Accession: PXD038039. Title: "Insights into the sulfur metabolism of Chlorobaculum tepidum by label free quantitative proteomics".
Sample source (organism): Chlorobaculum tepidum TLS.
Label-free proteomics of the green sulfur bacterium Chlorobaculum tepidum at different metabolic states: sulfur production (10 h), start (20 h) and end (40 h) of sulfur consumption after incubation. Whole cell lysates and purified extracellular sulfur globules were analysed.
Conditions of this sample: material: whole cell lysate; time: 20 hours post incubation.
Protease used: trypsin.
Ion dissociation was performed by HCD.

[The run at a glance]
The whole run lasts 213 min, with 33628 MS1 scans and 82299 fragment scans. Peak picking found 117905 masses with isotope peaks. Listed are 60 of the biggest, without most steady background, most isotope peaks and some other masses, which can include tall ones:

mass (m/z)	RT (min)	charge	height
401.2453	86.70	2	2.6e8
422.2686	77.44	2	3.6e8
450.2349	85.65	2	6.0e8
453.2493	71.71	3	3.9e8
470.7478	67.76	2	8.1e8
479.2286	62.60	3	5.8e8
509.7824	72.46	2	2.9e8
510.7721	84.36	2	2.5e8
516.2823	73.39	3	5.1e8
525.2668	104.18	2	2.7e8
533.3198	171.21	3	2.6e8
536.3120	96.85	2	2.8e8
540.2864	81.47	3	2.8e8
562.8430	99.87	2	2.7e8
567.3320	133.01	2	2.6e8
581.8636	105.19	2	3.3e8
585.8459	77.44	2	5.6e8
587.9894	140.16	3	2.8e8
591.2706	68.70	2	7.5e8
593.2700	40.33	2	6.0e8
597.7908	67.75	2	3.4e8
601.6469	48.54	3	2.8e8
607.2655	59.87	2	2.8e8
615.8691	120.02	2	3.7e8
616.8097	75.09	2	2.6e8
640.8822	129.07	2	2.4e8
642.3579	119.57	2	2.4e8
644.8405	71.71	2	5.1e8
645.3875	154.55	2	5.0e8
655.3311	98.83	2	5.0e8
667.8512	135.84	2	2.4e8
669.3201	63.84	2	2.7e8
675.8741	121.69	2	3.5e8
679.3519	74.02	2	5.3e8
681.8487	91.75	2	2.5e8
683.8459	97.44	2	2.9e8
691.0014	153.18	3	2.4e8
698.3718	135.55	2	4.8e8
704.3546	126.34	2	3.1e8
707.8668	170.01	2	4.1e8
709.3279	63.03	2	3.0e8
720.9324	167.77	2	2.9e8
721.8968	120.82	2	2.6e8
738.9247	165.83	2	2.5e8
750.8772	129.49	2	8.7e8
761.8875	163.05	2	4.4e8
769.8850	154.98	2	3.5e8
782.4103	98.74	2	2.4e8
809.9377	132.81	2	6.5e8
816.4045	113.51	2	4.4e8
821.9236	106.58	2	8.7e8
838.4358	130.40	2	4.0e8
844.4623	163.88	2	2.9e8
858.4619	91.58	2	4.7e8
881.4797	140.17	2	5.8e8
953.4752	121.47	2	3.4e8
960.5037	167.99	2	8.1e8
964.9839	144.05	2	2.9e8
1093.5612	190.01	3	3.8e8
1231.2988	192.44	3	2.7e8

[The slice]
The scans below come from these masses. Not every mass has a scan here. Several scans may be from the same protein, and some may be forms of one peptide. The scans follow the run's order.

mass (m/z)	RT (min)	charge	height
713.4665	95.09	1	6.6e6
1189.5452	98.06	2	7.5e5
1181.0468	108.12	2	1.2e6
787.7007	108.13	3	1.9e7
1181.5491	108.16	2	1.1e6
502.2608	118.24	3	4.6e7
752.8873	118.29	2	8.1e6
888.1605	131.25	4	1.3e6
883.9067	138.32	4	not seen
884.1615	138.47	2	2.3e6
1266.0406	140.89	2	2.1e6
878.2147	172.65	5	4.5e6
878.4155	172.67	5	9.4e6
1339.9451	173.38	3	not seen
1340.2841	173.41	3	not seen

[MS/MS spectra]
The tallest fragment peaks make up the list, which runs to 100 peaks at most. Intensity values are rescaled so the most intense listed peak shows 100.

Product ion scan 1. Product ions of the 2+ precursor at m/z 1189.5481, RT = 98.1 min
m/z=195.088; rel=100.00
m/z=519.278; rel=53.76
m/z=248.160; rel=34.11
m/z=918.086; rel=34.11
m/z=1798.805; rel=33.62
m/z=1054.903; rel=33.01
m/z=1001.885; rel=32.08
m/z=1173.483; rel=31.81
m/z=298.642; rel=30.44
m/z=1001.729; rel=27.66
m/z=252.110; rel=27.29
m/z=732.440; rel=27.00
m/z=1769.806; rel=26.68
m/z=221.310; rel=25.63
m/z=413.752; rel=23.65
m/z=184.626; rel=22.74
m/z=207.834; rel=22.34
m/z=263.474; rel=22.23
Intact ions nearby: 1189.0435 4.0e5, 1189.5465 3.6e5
Annotated peaks:
248.160 y(2)
519.278 y(5)
195.088 b(2)
252.110 b(3)
1173.483 b(12)
Top hit: GHGTM[+15.9949]VTSEDAAAEGDTVIGDVTK via the M+1 peak (60%)

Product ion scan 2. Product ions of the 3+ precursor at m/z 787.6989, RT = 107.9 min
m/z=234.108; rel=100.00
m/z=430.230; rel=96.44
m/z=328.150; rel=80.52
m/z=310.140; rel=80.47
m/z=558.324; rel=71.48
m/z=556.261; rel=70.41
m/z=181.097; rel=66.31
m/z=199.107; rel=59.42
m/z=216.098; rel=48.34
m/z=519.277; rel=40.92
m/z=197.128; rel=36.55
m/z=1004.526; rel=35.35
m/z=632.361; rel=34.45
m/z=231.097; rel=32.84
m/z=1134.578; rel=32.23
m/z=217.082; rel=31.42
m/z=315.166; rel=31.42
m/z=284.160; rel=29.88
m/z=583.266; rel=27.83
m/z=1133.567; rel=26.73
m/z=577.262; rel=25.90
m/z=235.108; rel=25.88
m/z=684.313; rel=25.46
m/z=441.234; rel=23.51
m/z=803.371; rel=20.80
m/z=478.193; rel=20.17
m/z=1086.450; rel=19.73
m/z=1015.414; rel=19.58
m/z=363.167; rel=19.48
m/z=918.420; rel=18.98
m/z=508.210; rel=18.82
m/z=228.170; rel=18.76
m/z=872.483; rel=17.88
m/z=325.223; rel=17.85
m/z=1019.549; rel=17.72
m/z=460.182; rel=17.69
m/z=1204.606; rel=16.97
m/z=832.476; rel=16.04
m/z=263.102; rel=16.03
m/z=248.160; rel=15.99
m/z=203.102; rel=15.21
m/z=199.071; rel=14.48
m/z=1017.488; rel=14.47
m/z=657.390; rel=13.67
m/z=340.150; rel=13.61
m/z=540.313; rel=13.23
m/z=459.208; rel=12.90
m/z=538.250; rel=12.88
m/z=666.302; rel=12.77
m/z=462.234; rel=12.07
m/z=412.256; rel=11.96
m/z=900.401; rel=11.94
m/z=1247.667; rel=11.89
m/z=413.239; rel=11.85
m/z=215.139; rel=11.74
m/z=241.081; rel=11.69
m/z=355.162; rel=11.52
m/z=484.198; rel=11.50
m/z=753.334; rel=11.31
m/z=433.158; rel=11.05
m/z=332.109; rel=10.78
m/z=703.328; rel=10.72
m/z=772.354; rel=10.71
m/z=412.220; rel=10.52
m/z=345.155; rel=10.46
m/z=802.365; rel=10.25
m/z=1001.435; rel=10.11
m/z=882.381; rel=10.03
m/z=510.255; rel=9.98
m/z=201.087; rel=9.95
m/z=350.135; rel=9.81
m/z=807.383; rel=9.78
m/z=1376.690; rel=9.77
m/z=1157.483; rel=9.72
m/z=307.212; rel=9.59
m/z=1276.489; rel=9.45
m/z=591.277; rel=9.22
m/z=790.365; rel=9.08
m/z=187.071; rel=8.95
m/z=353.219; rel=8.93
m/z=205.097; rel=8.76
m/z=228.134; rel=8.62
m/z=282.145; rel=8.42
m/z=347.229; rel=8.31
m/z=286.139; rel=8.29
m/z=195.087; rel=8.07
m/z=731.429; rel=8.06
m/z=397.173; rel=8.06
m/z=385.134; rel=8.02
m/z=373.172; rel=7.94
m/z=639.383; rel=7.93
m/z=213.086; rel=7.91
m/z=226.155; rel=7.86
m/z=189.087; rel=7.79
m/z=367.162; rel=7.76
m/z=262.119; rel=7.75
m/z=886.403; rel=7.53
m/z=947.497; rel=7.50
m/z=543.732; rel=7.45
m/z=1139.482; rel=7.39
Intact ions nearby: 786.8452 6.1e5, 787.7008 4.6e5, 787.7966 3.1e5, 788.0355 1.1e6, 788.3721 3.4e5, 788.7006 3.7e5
Annotated peaks:
248.160 y(2)
347.229 y(3)
519.277 y(5)
632.361 y(6)
731.429 y(7)
832.476 y(8)
947.497 y(9)
1004.526 y(10)
1133.567 y(11)
1204.606 y(12)
195.087 b(2)
484.198 b(5)
583.266 b(6)
684.313 b(7)
1015.414 b(10)
508.210 b(10)²⁺
1086.450 b(11)
543.732 b(11)²⁺
1157.483 b(12)
666.302 b(7)-H2O
753.334 b(8)-H2O
882.381 b(9)-H2O
1139.482 b(12)-H2O
286.139 int(IGD)
332.109 int(SED)
373.172 int(GDTV)
433.158 int(TSED)
1134.578 y(11) isotope
Top hit: GHGTMVTSEDAAAEGDTVIGDVTK (99%)
Probably mixed in: GFGFVDM[+15.9949]PNESEAR, charge 2, m/z 786.34; its peaks: b(2) 205.097, b(3) 262.119, y(4) 462.234, y(5) 591.277, y(7) 802.365

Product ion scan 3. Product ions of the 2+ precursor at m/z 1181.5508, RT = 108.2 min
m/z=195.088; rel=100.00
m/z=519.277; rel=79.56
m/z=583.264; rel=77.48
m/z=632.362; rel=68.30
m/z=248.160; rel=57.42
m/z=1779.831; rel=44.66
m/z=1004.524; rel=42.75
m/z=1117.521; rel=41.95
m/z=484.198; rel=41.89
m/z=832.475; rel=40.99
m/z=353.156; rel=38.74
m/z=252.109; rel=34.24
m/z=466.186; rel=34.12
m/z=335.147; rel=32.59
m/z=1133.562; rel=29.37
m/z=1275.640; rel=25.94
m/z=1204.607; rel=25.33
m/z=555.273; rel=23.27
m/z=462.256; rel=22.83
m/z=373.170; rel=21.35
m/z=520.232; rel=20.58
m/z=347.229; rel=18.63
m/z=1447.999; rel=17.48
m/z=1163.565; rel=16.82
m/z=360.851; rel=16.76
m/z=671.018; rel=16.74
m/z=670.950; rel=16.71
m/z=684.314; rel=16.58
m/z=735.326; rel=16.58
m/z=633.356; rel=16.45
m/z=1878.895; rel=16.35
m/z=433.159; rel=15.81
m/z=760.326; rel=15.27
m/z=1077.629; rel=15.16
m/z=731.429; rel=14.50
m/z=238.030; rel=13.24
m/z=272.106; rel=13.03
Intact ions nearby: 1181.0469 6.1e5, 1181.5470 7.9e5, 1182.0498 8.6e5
Annotated peaks:
248.160 y(2)
347.229 y(3)
462.256 y(4)
519.277 y(5)
632.362 y(6)
731.429 y(7)
832.475 y(8)
1004.524 y(10)
1133.562 y(11)
1204.607 y(12)
1275.640 y(13)
195.088 b(2)
252.109 b(3)
353.156 b(4)
484.198 b(5)
583.264 b(6)
684.314 b(7)
335.147 b(4)-H2O
466.186 b(5)-H2O
555.273 a(6)
373.170 int(GDTV)
433.159 int(TSED)
Top hit: GHGTMVTSEDAAAEGDTVIGDVTK via the M+1 peak (99%)

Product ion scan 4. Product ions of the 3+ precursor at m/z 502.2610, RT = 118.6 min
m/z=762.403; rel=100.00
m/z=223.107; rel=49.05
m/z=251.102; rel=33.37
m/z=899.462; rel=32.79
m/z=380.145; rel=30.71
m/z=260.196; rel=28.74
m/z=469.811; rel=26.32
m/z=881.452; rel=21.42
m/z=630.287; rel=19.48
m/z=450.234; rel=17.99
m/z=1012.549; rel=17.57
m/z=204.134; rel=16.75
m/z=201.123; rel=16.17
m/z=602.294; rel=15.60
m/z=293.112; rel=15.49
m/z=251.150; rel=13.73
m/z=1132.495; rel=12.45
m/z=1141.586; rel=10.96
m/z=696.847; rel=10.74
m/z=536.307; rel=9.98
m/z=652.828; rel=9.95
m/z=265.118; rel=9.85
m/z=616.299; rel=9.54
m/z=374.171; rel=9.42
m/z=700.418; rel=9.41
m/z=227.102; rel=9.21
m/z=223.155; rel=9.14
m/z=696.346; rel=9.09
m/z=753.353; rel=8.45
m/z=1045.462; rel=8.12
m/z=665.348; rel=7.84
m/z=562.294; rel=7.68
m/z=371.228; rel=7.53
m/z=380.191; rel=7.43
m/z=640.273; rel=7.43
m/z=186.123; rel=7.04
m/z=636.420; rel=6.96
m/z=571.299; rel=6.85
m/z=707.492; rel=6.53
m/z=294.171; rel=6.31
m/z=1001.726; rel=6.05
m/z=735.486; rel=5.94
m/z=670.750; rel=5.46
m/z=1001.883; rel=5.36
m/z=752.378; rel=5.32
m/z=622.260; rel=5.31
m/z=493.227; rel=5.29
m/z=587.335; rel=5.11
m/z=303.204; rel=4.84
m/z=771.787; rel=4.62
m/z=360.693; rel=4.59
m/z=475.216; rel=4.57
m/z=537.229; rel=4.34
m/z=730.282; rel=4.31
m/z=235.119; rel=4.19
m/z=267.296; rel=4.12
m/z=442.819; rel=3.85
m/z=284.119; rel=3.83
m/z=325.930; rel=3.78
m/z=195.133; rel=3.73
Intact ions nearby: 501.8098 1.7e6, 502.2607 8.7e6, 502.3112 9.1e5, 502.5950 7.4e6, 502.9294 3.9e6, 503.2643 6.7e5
Annotated peaks:
260.196 y(2)
536.307 y(4)
665.348 y(5)
762.403 y(6)
899.462 y(7)
450.234 y(7)²⁺
1012.549 y(8)
1141.586 y(9)
571.299 y(9)²⁺
652.828 y(10)²⁺
696.346 y(11)²⁺
201.123 b(2)
493.227 b(4)
371.228 y(3)-H2O
881.452 y(7)-H2O
562.294 y(9)-H2O²⁺
475.216 b(4)-H2O
223.107 int(SY-CO)
223.155 int(IH-CO)
227.102 int(PE)
235.119 int(HP)
251.102 int(SY)
251.150 int(IH)
265.118 int(YE-CO)
293.112 int(YE)
374.171 int(PEF)
380.145 int(SYE)
380.191 int(EIH)
616.299 int(PEFEL)
696.847 y(11)²⁺ isotope
Top hit: ISYEIHPEFELK (99%)

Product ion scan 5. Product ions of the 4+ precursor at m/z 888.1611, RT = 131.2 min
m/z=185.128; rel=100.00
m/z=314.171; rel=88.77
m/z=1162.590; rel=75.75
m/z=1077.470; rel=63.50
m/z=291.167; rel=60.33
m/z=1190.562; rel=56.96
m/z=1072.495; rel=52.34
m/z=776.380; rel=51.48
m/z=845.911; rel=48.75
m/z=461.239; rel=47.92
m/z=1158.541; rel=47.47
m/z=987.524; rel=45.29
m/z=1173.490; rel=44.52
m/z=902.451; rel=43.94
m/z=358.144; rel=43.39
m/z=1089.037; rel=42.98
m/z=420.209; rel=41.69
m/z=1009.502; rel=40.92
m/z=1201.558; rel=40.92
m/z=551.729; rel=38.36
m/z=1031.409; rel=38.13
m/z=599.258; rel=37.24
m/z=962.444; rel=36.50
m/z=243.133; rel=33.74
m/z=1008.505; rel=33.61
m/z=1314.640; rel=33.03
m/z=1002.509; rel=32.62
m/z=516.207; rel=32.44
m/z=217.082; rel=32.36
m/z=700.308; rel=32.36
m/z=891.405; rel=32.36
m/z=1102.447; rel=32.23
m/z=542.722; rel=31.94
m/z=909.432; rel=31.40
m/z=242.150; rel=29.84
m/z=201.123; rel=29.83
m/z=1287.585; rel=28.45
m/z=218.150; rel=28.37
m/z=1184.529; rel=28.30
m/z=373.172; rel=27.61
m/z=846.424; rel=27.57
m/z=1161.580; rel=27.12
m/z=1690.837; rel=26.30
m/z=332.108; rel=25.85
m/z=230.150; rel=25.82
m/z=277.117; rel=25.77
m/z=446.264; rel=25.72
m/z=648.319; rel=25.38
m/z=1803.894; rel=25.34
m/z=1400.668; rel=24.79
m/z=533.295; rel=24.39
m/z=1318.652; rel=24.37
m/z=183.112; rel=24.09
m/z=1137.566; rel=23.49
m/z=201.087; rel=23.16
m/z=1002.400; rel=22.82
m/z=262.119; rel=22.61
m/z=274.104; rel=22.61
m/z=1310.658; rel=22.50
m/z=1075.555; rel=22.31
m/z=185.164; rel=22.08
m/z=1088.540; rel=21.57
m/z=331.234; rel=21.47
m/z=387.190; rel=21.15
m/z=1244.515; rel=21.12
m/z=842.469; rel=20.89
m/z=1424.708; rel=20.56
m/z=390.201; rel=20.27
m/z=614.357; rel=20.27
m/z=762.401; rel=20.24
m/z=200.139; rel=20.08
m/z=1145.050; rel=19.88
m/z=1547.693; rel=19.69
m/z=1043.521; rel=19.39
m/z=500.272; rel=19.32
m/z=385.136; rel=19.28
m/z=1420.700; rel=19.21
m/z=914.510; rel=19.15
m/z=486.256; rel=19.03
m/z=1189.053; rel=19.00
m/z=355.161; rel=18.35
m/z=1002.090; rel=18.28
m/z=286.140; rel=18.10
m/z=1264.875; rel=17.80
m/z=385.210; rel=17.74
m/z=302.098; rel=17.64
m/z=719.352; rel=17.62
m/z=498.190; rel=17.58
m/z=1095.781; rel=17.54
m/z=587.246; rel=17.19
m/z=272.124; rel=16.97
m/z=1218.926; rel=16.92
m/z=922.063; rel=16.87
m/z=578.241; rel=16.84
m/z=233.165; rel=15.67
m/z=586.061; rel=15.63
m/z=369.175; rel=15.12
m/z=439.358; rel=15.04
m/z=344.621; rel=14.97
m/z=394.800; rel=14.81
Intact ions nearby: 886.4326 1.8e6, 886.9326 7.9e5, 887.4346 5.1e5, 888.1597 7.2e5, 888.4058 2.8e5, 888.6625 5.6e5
Annotated peaks:
291.167 y(3)
420.209 y(4)
533.295 y(5)
648.319 y(6)
719.352 y(7)
776.380 y(8)
891.405 y(9)
962.444 y(10)
1077.470 y(11)
1190.562 y(12)
1318.652 y(13)
845.911 y(17)²⁺
1803.894 y(18)
902.451 y(18)²⁺
1002.509 y(20)²⁺
1088.540 y(22)²⁺
599.258 b(6)
700.308 b(7)
1031.409 b(10)
516.207 b(10)²⁺
1102.447 b(11)
551.729 b(11)²⁺
1173.490 b(12)
587.246 b(12)²⁺
1244.515 b(13)
542.722 b(11)-H2O²⁺
578.241 b(12)-H2O²⁺
272.124 int(AAE)
274.104 int(GDT)
286.140 int(IGD)
302.098 int(EGD)
332.108 int(SED)
373.172 int(GDTV)
385.210 int(VIGD)
387.190 int(IEGS)
1089.037 y(22)²⁺ isotope
Top hit: GHGTM[+15.9949]VTSEDAAAEGDTVIGDVTKLDADGADIEGSK via the M+1 peak (98%)

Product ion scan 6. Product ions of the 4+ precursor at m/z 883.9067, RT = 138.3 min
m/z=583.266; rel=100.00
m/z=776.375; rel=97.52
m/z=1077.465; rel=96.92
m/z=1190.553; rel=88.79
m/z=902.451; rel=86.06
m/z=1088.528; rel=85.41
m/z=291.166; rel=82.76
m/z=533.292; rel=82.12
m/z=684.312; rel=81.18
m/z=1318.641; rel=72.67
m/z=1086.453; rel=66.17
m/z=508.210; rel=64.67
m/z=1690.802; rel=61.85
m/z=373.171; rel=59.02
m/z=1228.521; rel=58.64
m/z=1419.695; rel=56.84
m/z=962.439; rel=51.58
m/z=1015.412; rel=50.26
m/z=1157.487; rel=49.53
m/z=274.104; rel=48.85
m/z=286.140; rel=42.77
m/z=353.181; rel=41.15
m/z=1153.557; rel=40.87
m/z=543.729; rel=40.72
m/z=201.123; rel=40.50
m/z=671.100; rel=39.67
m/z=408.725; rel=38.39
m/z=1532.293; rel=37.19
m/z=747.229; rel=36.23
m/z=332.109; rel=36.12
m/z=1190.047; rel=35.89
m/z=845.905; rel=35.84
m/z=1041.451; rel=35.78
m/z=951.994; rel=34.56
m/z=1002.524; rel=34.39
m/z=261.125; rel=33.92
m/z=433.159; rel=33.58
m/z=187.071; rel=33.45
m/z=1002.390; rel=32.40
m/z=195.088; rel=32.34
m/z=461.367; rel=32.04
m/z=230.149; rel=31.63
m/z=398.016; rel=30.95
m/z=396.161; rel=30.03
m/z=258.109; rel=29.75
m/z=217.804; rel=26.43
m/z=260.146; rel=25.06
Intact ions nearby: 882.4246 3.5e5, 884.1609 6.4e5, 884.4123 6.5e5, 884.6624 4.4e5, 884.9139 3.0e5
Against scan 2, this peptide measures about 1171.52 Da heavier. The peaks in common include that scan's b(2), b(6), b(7), b(10), b(10)²⁺, b(11), b(11)²⁺ and b(12). Moved by the same mass: that scan's y(2) to 1419.695 (y(14) here), y(5) to 1690.802 (y(17) here).
Annotated peaks:
291.166 y(3)
533.292 y(5)
776.375 y(8)
962.439 y(10)
1077.465 y(11)
1190.553 y(12)
1318.641 y(13)
1419.695 y(14)
1690.802 y(17)
845.905 y(17)²⁺
902.451 y(18)²⁺
951.994 y(19)²⁺
1088.528 y(22)²⁺
195.088 b(2)
583.266 b(6)
684.312 b(7)
1015.412 b(10)
508.210 b(10)²⁺
1086.453 b(11)
543.729 b(11)²⁺
1157.487 b(12)
1228.521 b(13)
187.071 int(DA)
201.123 int(VT)
230.149 int(TK)
258.109 int(DAA)
274.104 int(GDT)
286.140 int(IGD)
332.109 int(SED)
373.171 int(GDTV)
433.159 int(TSED)
Top hit: GHGTMVTSEDAAAEGDTVIGDVTKLDADGADIEGSK (90%)

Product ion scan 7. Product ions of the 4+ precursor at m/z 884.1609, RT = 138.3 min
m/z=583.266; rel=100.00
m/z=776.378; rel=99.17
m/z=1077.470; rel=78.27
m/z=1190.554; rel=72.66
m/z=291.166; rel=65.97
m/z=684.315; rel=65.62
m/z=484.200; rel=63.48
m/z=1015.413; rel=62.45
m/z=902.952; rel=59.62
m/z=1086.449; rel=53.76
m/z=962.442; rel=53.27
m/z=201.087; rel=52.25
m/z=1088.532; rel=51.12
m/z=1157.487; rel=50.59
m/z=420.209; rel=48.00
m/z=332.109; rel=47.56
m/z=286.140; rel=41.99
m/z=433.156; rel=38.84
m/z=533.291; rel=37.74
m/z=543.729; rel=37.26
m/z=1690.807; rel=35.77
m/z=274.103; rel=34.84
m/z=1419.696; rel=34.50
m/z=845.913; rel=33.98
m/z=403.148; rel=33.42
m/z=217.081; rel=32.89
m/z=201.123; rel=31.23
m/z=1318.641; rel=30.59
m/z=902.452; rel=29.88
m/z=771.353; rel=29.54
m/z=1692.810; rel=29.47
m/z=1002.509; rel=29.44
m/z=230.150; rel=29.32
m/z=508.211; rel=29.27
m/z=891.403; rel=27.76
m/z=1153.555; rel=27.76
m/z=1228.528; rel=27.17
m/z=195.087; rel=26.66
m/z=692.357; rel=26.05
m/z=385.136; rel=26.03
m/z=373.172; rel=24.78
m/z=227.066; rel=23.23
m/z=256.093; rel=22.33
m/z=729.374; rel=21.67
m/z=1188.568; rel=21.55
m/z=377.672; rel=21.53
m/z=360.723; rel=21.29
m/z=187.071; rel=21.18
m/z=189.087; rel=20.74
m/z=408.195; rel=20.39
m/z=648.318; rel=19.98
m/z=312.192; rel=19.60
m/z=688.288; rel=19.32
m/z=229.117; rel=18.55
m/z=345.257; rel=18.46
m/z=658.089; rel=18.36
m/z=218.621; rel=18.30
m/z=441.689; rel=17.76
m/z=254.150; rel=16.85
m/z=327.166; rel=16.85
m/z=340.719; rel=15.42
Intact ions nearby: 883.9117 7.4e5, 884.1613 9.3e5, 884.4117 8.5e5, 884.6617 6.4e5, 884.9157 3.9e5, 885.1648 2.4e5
Annotated peaks:
291.166 y(3)
420.209 y(4)
533.291 y(5)
648.318 y(6)
776.378 y(8)
891.403 y(9)
962.442 y(10)
1077.470 y(11)
1190.554 y(12)
1318.641 y(13)
1419.696 y(14)
1690.807 y(17)
845.913 y(17)²⁺
902.452 y(18)²⁺
1002.509 y(20)²⁺
1088.532 y(22)²⁺
1188.568 y(24)²⁺
195.087 b(2)
484.200 b(5)
583.266 b(6)
684.315 b(7)
771.353 b(8)
1015.413 b(10)
508.211 b(10)²⁺
1086.449 b(11)
543.729 b(11)²⁺
1157.487 b(12)
1228.528 b(13)
441.689 b(9)-H2O²⁺
187.071 int(DA)
189.087 int(TS)
201.087 int(AE)
201.123 int(VT)
217.081 int(SE)
229.117 int(LD)
230.150 int(TK)
256.093 int(GDT-H2O)
274.103 int(GDT)
286.140 int(IGD)
332.109 int(SED)
373.172 int(GDTV)
403.148 int(SEDA)
433.156 int(TSED)
902.952 y(18)²⁺ isotope
Top hit: GHGTMVTSEDAAAEGDTVIGDVTKLDADGADIEGSK via the M+1 peak (99%)

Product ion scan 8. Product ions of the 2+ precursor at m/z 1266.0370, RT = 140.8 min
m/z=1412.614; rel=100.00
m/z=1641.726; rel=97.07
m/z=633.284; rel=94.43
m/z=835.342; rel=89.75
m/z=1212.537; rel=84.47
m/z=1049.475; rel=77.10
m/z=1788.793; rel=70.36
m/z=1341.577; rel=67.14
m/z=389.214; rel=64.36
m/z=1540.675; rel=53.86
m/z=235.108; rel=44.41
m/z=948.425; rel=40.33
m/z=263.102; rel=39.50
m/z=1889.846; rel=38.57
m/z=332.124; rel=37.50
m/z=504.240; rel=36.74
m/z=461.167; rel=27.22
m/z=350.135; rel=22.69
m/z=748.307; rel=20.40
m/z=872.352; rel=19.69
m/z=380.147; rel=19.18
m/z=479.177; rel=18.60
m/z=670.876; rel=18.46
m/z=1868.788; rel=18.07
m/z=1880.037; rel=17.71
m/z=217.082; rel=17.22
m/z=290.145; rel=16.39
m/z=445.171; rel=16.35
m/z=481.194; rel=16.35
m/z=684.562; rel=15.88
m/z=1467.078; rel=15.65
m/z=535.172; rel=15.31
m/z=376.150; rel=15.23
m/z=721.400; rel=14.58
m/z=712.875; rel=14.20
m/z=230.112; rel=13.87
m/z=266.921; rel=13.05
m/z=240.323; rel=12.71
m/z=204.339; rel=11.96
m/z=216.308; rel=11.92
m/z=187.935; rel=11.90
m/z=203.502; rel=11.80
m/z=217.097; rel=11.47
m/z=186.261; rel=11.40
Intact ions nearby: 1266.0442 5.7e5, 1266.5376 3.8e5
Annotated peaks:
290.145 y(2)
389.214 y(3)
504.240 y(4)
633.284 y(5)
748.307 y(6)
835.342 y(7)
948.425 y(8)
1049.475 y(9)
1212.537 y(10)
1341.577 y(11)
1412.614 y(12)
1540.675 y(13)
1641.726 y(14)
1788.793 y(15)
1889.846 y(16)
263.102 b(2)
350.135 b(3)
479.177 b(4)
332.124 b(3)-H2O
461.167 b(4)-H2O
872.352 b(7)-H2O
235.108 a(2)
217.082 int(SE)
230.112 int(TQ)
380.147 int(SEY)
481.194 int(SEYT)
Top hit: DFSEYTFTQAEYTISDEDVDR (99%)

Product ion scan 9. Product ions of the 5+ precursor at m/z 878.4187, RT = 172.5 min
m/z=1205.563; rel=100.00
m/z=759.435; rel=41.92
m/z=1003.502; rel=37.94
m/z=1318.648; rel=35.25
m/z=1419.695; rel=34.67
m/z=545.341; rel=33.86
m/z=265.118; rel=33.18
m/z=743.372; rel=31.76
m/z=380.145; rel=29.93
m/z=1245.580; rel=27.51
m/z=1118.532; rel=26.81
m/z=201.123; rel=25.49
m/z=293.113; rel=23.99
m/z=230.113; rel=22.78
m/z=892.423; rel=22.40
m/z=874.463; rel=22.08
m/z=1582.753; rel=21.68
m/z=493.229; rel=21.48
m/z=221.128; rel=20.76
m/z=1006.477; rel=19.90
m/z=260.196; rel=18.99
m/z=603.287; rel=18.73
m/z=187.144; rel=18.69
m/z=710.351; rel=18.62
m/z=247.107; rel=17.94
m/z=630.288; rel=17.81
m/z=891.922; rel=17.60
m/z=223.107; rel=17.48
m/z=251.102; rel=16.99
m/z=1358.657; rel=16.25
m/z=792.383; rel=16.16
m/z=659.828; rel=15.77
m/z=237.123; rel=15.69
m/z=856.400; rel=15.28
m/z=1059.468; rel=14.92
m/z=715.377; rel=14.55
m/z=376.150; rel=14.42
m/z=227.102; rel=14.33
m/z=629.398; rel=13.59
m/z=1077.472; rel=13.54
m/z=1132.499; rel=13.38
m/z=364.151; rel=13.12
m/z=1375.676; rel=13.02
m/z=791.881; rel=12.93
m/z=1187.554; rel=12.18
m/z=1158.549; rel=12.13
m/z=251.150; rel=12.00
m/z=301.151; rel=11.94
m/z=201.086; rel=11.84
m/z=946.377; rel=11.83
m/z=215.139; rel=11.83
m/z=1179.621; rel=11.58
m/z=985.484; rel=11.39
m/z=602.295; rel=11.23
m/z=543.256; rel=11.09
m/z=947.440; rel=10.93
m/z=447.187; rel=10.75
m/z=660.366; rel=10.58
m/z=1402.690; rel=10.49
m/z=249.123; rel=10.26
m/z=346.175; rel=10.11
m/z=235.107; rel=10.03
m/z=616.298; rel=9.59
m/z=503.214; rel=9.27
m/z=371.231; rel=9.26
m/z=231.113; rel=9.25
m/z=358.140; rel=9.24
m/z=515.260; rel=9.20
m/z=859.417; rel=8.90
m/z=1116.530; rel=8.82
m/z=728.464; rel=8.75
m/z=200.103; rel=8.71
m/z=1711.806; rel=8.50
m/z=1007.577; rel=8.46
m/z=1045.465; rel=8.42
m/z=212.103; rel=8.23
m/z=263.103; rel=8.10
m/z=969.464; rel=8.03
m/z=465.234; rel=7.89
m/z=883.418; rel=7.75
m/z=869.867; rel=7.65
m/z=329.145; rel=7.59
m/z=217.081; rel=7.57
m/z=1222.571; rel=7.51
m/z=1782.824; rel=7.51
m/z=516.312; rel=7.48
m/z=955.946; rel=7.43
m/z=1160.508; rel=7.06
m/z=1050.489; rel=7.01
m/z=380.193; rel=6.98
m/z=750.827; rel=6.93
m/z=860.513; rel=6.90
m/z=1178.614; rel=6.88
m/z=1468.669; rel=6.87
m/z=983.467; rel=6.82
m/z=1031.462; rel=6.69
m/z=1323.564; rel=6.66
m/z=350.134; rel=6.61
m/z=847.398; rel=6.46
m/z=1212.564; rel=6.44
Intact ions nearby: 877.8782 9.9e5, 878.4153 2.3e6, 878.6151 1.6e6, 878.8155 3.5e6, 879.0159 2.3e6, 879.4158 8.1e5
Annotated peaks:
260.196 y(2)
545.341 y(4)
660.366 y(5)
759.435 y(6)
874.463 y(7)
1003.502 y(8)
1118.532 y(9)
1205.563 y(10)
603.287 y(10)²⁺
1318.648 y(11)
659.828 y(11)²⁺
1419.695 y(12)
710.351 y(12)²⁺
1582.753 y(13)
791.881 y(13)²⁺
1711.806 y(14)
856.400 y(14)²⁺
1782.824 y(15)
891.922 y(15)²⁺
955.946 y(16)²⁺
1006.477 y(17)²⁺
201.123 b(2)
493.229 b(4)
743.372 b(6)
969.464 b(8)
1116.530 b(9)
1245.580 b(10)
1358.657 b(11)
371.231 y(3)-H2O
1187.554 y(10)-H2O
847.398 y(14)-H2O²⁺
883.418 y(15)-NH3²⁺
947.440 y(16)-NH3²⁺
346.175 b(3)-H2O
792.383 b(13)-H2O²⁺
465.234 a(4)
715.377 a(6)
187.144 int(TI-CO)
200.103 int(QA)
201.086 int(AE)
212.103 int(TQ-H2O)
215.139 int(TI)
217.081 int(SE)
221.128 int(TF-CO)
223.107 int(SY-CO)
227.102 int(PE)
230.113 int(TQ)
231.113 int(TF-H2O)
235.107 int(FS)
237.123 int(YT-CO)
247.107 int(YT-H2O)
249.123 int(TF)
251.102 int(SY)
251.150 int(IH)
263.103 int(DF)
265.118 int(YT)
293.113 int(YE)
301.151 int(TQA)
329.145 int(QAE)
350.134 int(DFS)
364.151 int(FSE)
380.145 int(SYE)
380.193 int(EIH)
503.214 int(PEFE)
543.256 int(YEIH)
616.298 int(PEFEL)
892.423 y(15)²⁺ isotope
Top hit: ISYEIHPEFELKDFSEYTFTQAEYTISDEDVDREIK via the M+1 peak (99%)

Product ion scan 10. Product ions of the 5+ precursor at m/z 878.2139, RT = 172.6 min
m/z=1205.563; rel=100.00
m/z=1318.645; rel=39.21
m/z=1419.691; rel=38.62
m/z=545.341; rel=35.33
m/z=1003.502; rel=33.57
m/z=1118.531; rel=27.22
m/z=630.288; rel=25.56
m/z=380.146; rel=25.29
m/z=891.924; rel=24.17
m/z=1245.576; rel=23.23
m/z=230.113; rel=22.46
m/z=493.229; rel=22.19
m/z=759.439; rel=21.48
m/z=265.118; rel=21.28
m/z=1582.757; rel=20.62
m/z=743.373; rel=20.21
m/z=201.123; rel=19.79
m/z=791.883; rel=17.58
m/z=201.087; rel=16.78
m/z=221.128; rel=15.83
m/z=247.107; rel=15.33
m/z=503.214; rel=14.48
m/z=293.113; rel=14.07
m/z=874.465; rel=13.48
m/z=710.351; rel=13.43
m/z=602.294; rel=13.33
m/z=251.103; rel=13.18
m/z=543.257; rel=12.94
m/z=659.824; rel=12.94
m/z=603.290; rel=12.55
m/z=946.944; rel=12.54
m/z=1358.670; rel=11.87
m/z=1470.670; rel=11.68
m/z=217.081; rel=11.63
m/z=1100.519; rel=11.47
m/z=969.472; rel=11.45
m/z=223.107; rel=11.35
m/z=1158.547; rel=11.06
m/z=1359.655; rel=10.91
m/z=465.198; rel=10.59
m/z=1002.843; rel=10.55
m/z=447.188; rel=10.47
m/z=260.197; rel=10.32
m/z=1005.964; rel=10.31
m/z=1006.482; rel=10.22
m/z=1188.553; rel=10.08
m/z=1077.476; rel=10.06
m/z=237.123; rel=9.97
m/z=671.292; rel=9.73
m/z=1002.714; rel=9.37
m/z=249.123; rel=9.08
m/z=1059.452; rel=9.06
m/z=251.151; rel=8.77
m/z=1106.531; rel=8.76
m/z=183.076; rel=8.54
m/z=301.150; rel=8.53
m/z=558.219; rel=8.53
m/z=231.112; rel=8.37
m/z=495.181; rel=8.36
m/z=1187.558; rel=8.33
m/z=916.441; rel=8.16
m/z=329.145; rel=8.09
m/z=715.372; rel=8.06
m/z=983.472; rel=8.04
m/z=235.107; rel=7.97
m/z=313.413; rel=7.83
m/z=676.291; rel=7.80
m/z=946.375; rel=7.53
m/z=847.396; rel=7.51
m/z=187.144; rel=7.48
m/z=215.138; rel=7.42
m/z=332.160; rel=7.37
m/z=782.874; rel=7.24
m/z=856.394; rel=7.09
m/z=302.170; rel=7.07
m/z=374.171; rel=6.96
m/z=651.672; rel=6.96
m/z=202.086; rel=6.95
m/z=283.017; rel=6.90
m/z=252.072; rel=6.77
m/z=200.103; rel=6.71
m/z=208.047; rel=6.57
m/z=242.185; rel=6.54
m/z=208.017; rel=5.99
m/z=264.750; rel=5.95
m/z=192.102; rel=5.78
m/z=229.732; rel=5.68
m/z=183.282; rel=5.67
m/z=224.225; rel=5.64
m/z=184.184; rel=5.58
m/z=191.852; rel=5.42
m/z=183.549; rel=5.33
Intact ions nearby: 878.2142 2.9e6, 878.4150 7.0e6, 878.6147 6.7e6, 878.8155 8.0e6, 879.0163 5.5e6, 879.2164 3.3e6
Compared with scan 4, this peptide measures about 2882.27 Da heavier. Recurring here: scan 4's b(2), b(4) and y(2).
Annotated peaks:
260.197 y(2)
545.341 y(4)
759.439 y(6)
874.465 y(7)
1003.502 y(8)
1118.531 y(9)
1205.563 y(10)
603.290 y(10)²⁺
1318.645 y(11)
659.824 y(11)²⁺
1419.691 y(12)
710.351 y(12)²⁺
1582.757 y(13)
791.883 y(13)²⁺
856.394 y(14)²⁺
891.924 y(15)²⁺
1006.482 y(17)²⁺
201.123 b(2)
493.229 b(4)
743.373 b(6)
969.472 b(8)
1245.576 b(10)
1358.670 b(11)
1188.553 b(19)²⁺
242.185 y(2)-H2O
1100.519 y(9)-H2O
1187.558 y(10)-H2O
782.874 y(13)-H2O²⁺
847.396 y(14)-H2O²⁺
946.944 y(16)-H2O²⁺
715.372 a(6)
183.076 int(AE-H2O)
187.144 int(TI-CO)
200.103 int(QA)
201.087 int(AE)
215.138 int(TI)
217.081 int(SE)
221.128 int(TF-CO)
223.107 int(SY-CO)
230.113 int(TQ)
231.112 int(TF-H2O)
235.107 int(FS)
237.123 int(YT-CO)
247.107 int(YT-H2O)
249.123 int(TF)
251.103 int(SY)
251.151 int(IH)
265.118 int(YT)
293.113 int(YE)
301.150 int(TQA)
302.170 int(TIS)
329.145 int(QAE)
374.171 int(PEF)
380.146 int(SYE)
465.198 int(AEYT)
503.214 int(PEFE)
543.257 int(YEIH)
Top hit: ISYEIHPEFELKDFSEYTFTQAEYTISDEDVDREIK (98%)

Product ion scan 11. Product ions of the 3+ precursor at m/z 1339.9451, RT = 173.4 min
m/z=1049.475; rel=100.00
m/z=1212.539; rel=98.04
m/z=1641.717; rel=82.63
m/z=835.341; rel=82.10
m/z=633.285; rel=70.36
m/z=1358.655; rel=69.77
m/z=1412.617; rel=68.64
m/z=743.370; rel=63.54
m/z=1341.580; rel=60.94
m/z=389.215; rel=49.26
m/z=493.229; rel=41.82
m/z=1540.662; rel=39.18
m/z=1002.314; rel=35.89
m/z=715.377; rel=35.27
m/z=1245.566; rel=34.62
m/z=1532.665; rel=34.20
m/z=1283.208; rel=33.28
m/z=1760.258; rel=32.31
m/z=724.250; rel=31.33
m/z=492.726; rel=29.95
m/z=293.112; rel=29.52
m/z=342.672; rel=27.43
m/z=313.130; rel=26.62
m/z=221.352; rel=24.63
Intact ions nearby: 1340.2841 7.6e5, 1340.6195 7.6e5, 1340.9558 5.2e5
Annotated peaks:
389.215 y(3)
633.285 y(5)
835.341 y(7)
1049.475 y(9)
1212.539 y(10)
1341.580 y(11)
1412.617 y(12)
1540.662 y(13)
1641.717 y(14)
493.229 b(4)
743.370 b(6)
1245.566 b(10)
1358.655 b(11)
715.377 a(6)
293.112 int(YE)
Top hit: ISYEIHPEFELKDFSEYTFTQAEYTISDEDVDR via the M+1 peak (90%)

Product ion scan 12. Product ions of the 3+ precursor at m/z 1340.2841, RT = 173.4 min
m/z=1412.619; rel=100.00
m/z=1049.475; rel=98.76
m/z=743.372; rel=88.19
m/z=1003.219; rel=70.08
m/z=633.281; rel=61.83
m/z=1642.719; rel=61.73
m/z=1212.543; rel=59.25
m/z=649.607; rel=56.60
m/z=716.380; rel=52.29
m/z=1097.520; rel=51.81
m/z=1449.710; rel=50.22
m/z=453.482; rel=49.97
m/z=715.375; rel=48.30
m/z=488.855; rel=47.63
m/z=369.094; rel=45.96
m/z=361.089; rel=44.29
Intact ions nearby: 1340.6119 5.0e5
Annotated peaks:
633.281 y(5)
1049.475 y(9)
1212.543 y(10)
1412.619 y(12)
743.372 b(6)
715.375 a(6)
716.380 a(6) isotope
Top hit: ISYEIHPEFELKDFSEYTFTQAEYTISDEDVDR via the M+2 peak (55%)

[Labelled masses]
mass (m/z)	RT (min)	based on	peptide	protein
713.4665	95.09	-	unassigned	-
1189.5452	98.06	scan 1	GHGTM[+15.9949]VTSEDAAAEGDTVIGDVTK via the M+1 peak (uncertain)	tig, if the peptide is right
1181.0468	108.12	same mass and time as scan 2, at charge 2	GHGTMVTSEDAAAEGDTVIGDVTK	tig
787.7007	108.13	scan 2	GHGTMVTSEDAAAEGDTVIGDVTK	tig
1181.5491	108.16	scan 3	GHGTMVTSEDAAAEGDTVIGDVTK via the M+1 peak	tig
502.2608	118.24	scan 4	ISYEIHPEFELK	tig
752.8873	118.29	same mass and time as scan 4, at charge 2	ISYEIHPEFELK	tig
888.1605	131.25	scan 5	GHGTM[+15.9949]VTSEDAAAEGDTVIGDVTKLDADGADIEGSK via the M+1 peak	tig
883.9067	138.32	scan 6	GHGTMVTSEDAAAEGDTVIGDVTKLDADGADIEGSK	tig
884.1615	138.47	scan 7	GHGTMVTSEDAAAEGDTVIGDVTKLDADGADIEGSK via the M+1 peak	tig
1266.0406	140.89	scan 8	DFSEYTFTQAEYTISDEDVDR	tig
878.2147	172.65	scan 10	ISYEIHPEFELKDFSEYTFTQAEYTISDEDVDREIK	tig
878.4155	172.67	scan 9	ISYEIHPEFELKDFSEYTFTQAEYTISDEDVDREIK via the M+1 peak	tig
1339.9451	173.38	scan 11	ISYEIHPEFELKDFSEYTFTQAEYTISDEDVDR via the M+1 peak	tig
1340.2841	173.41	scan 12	ISYEIHPEFELKDFSEYTFTQAEYTISDEDVDR via the M+2 peak (uncertain)	tig, if the peptide is right

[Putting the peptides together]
- Scans 2, 3, 4, 5, 6, 7, 8, 9, 10 and 11: 6 peptides of Trigger factor (tig, Q8KB57). These scans cover residues 106-141 and 146-181 of its 426 residues. Scans 1 and 12 may belong here too.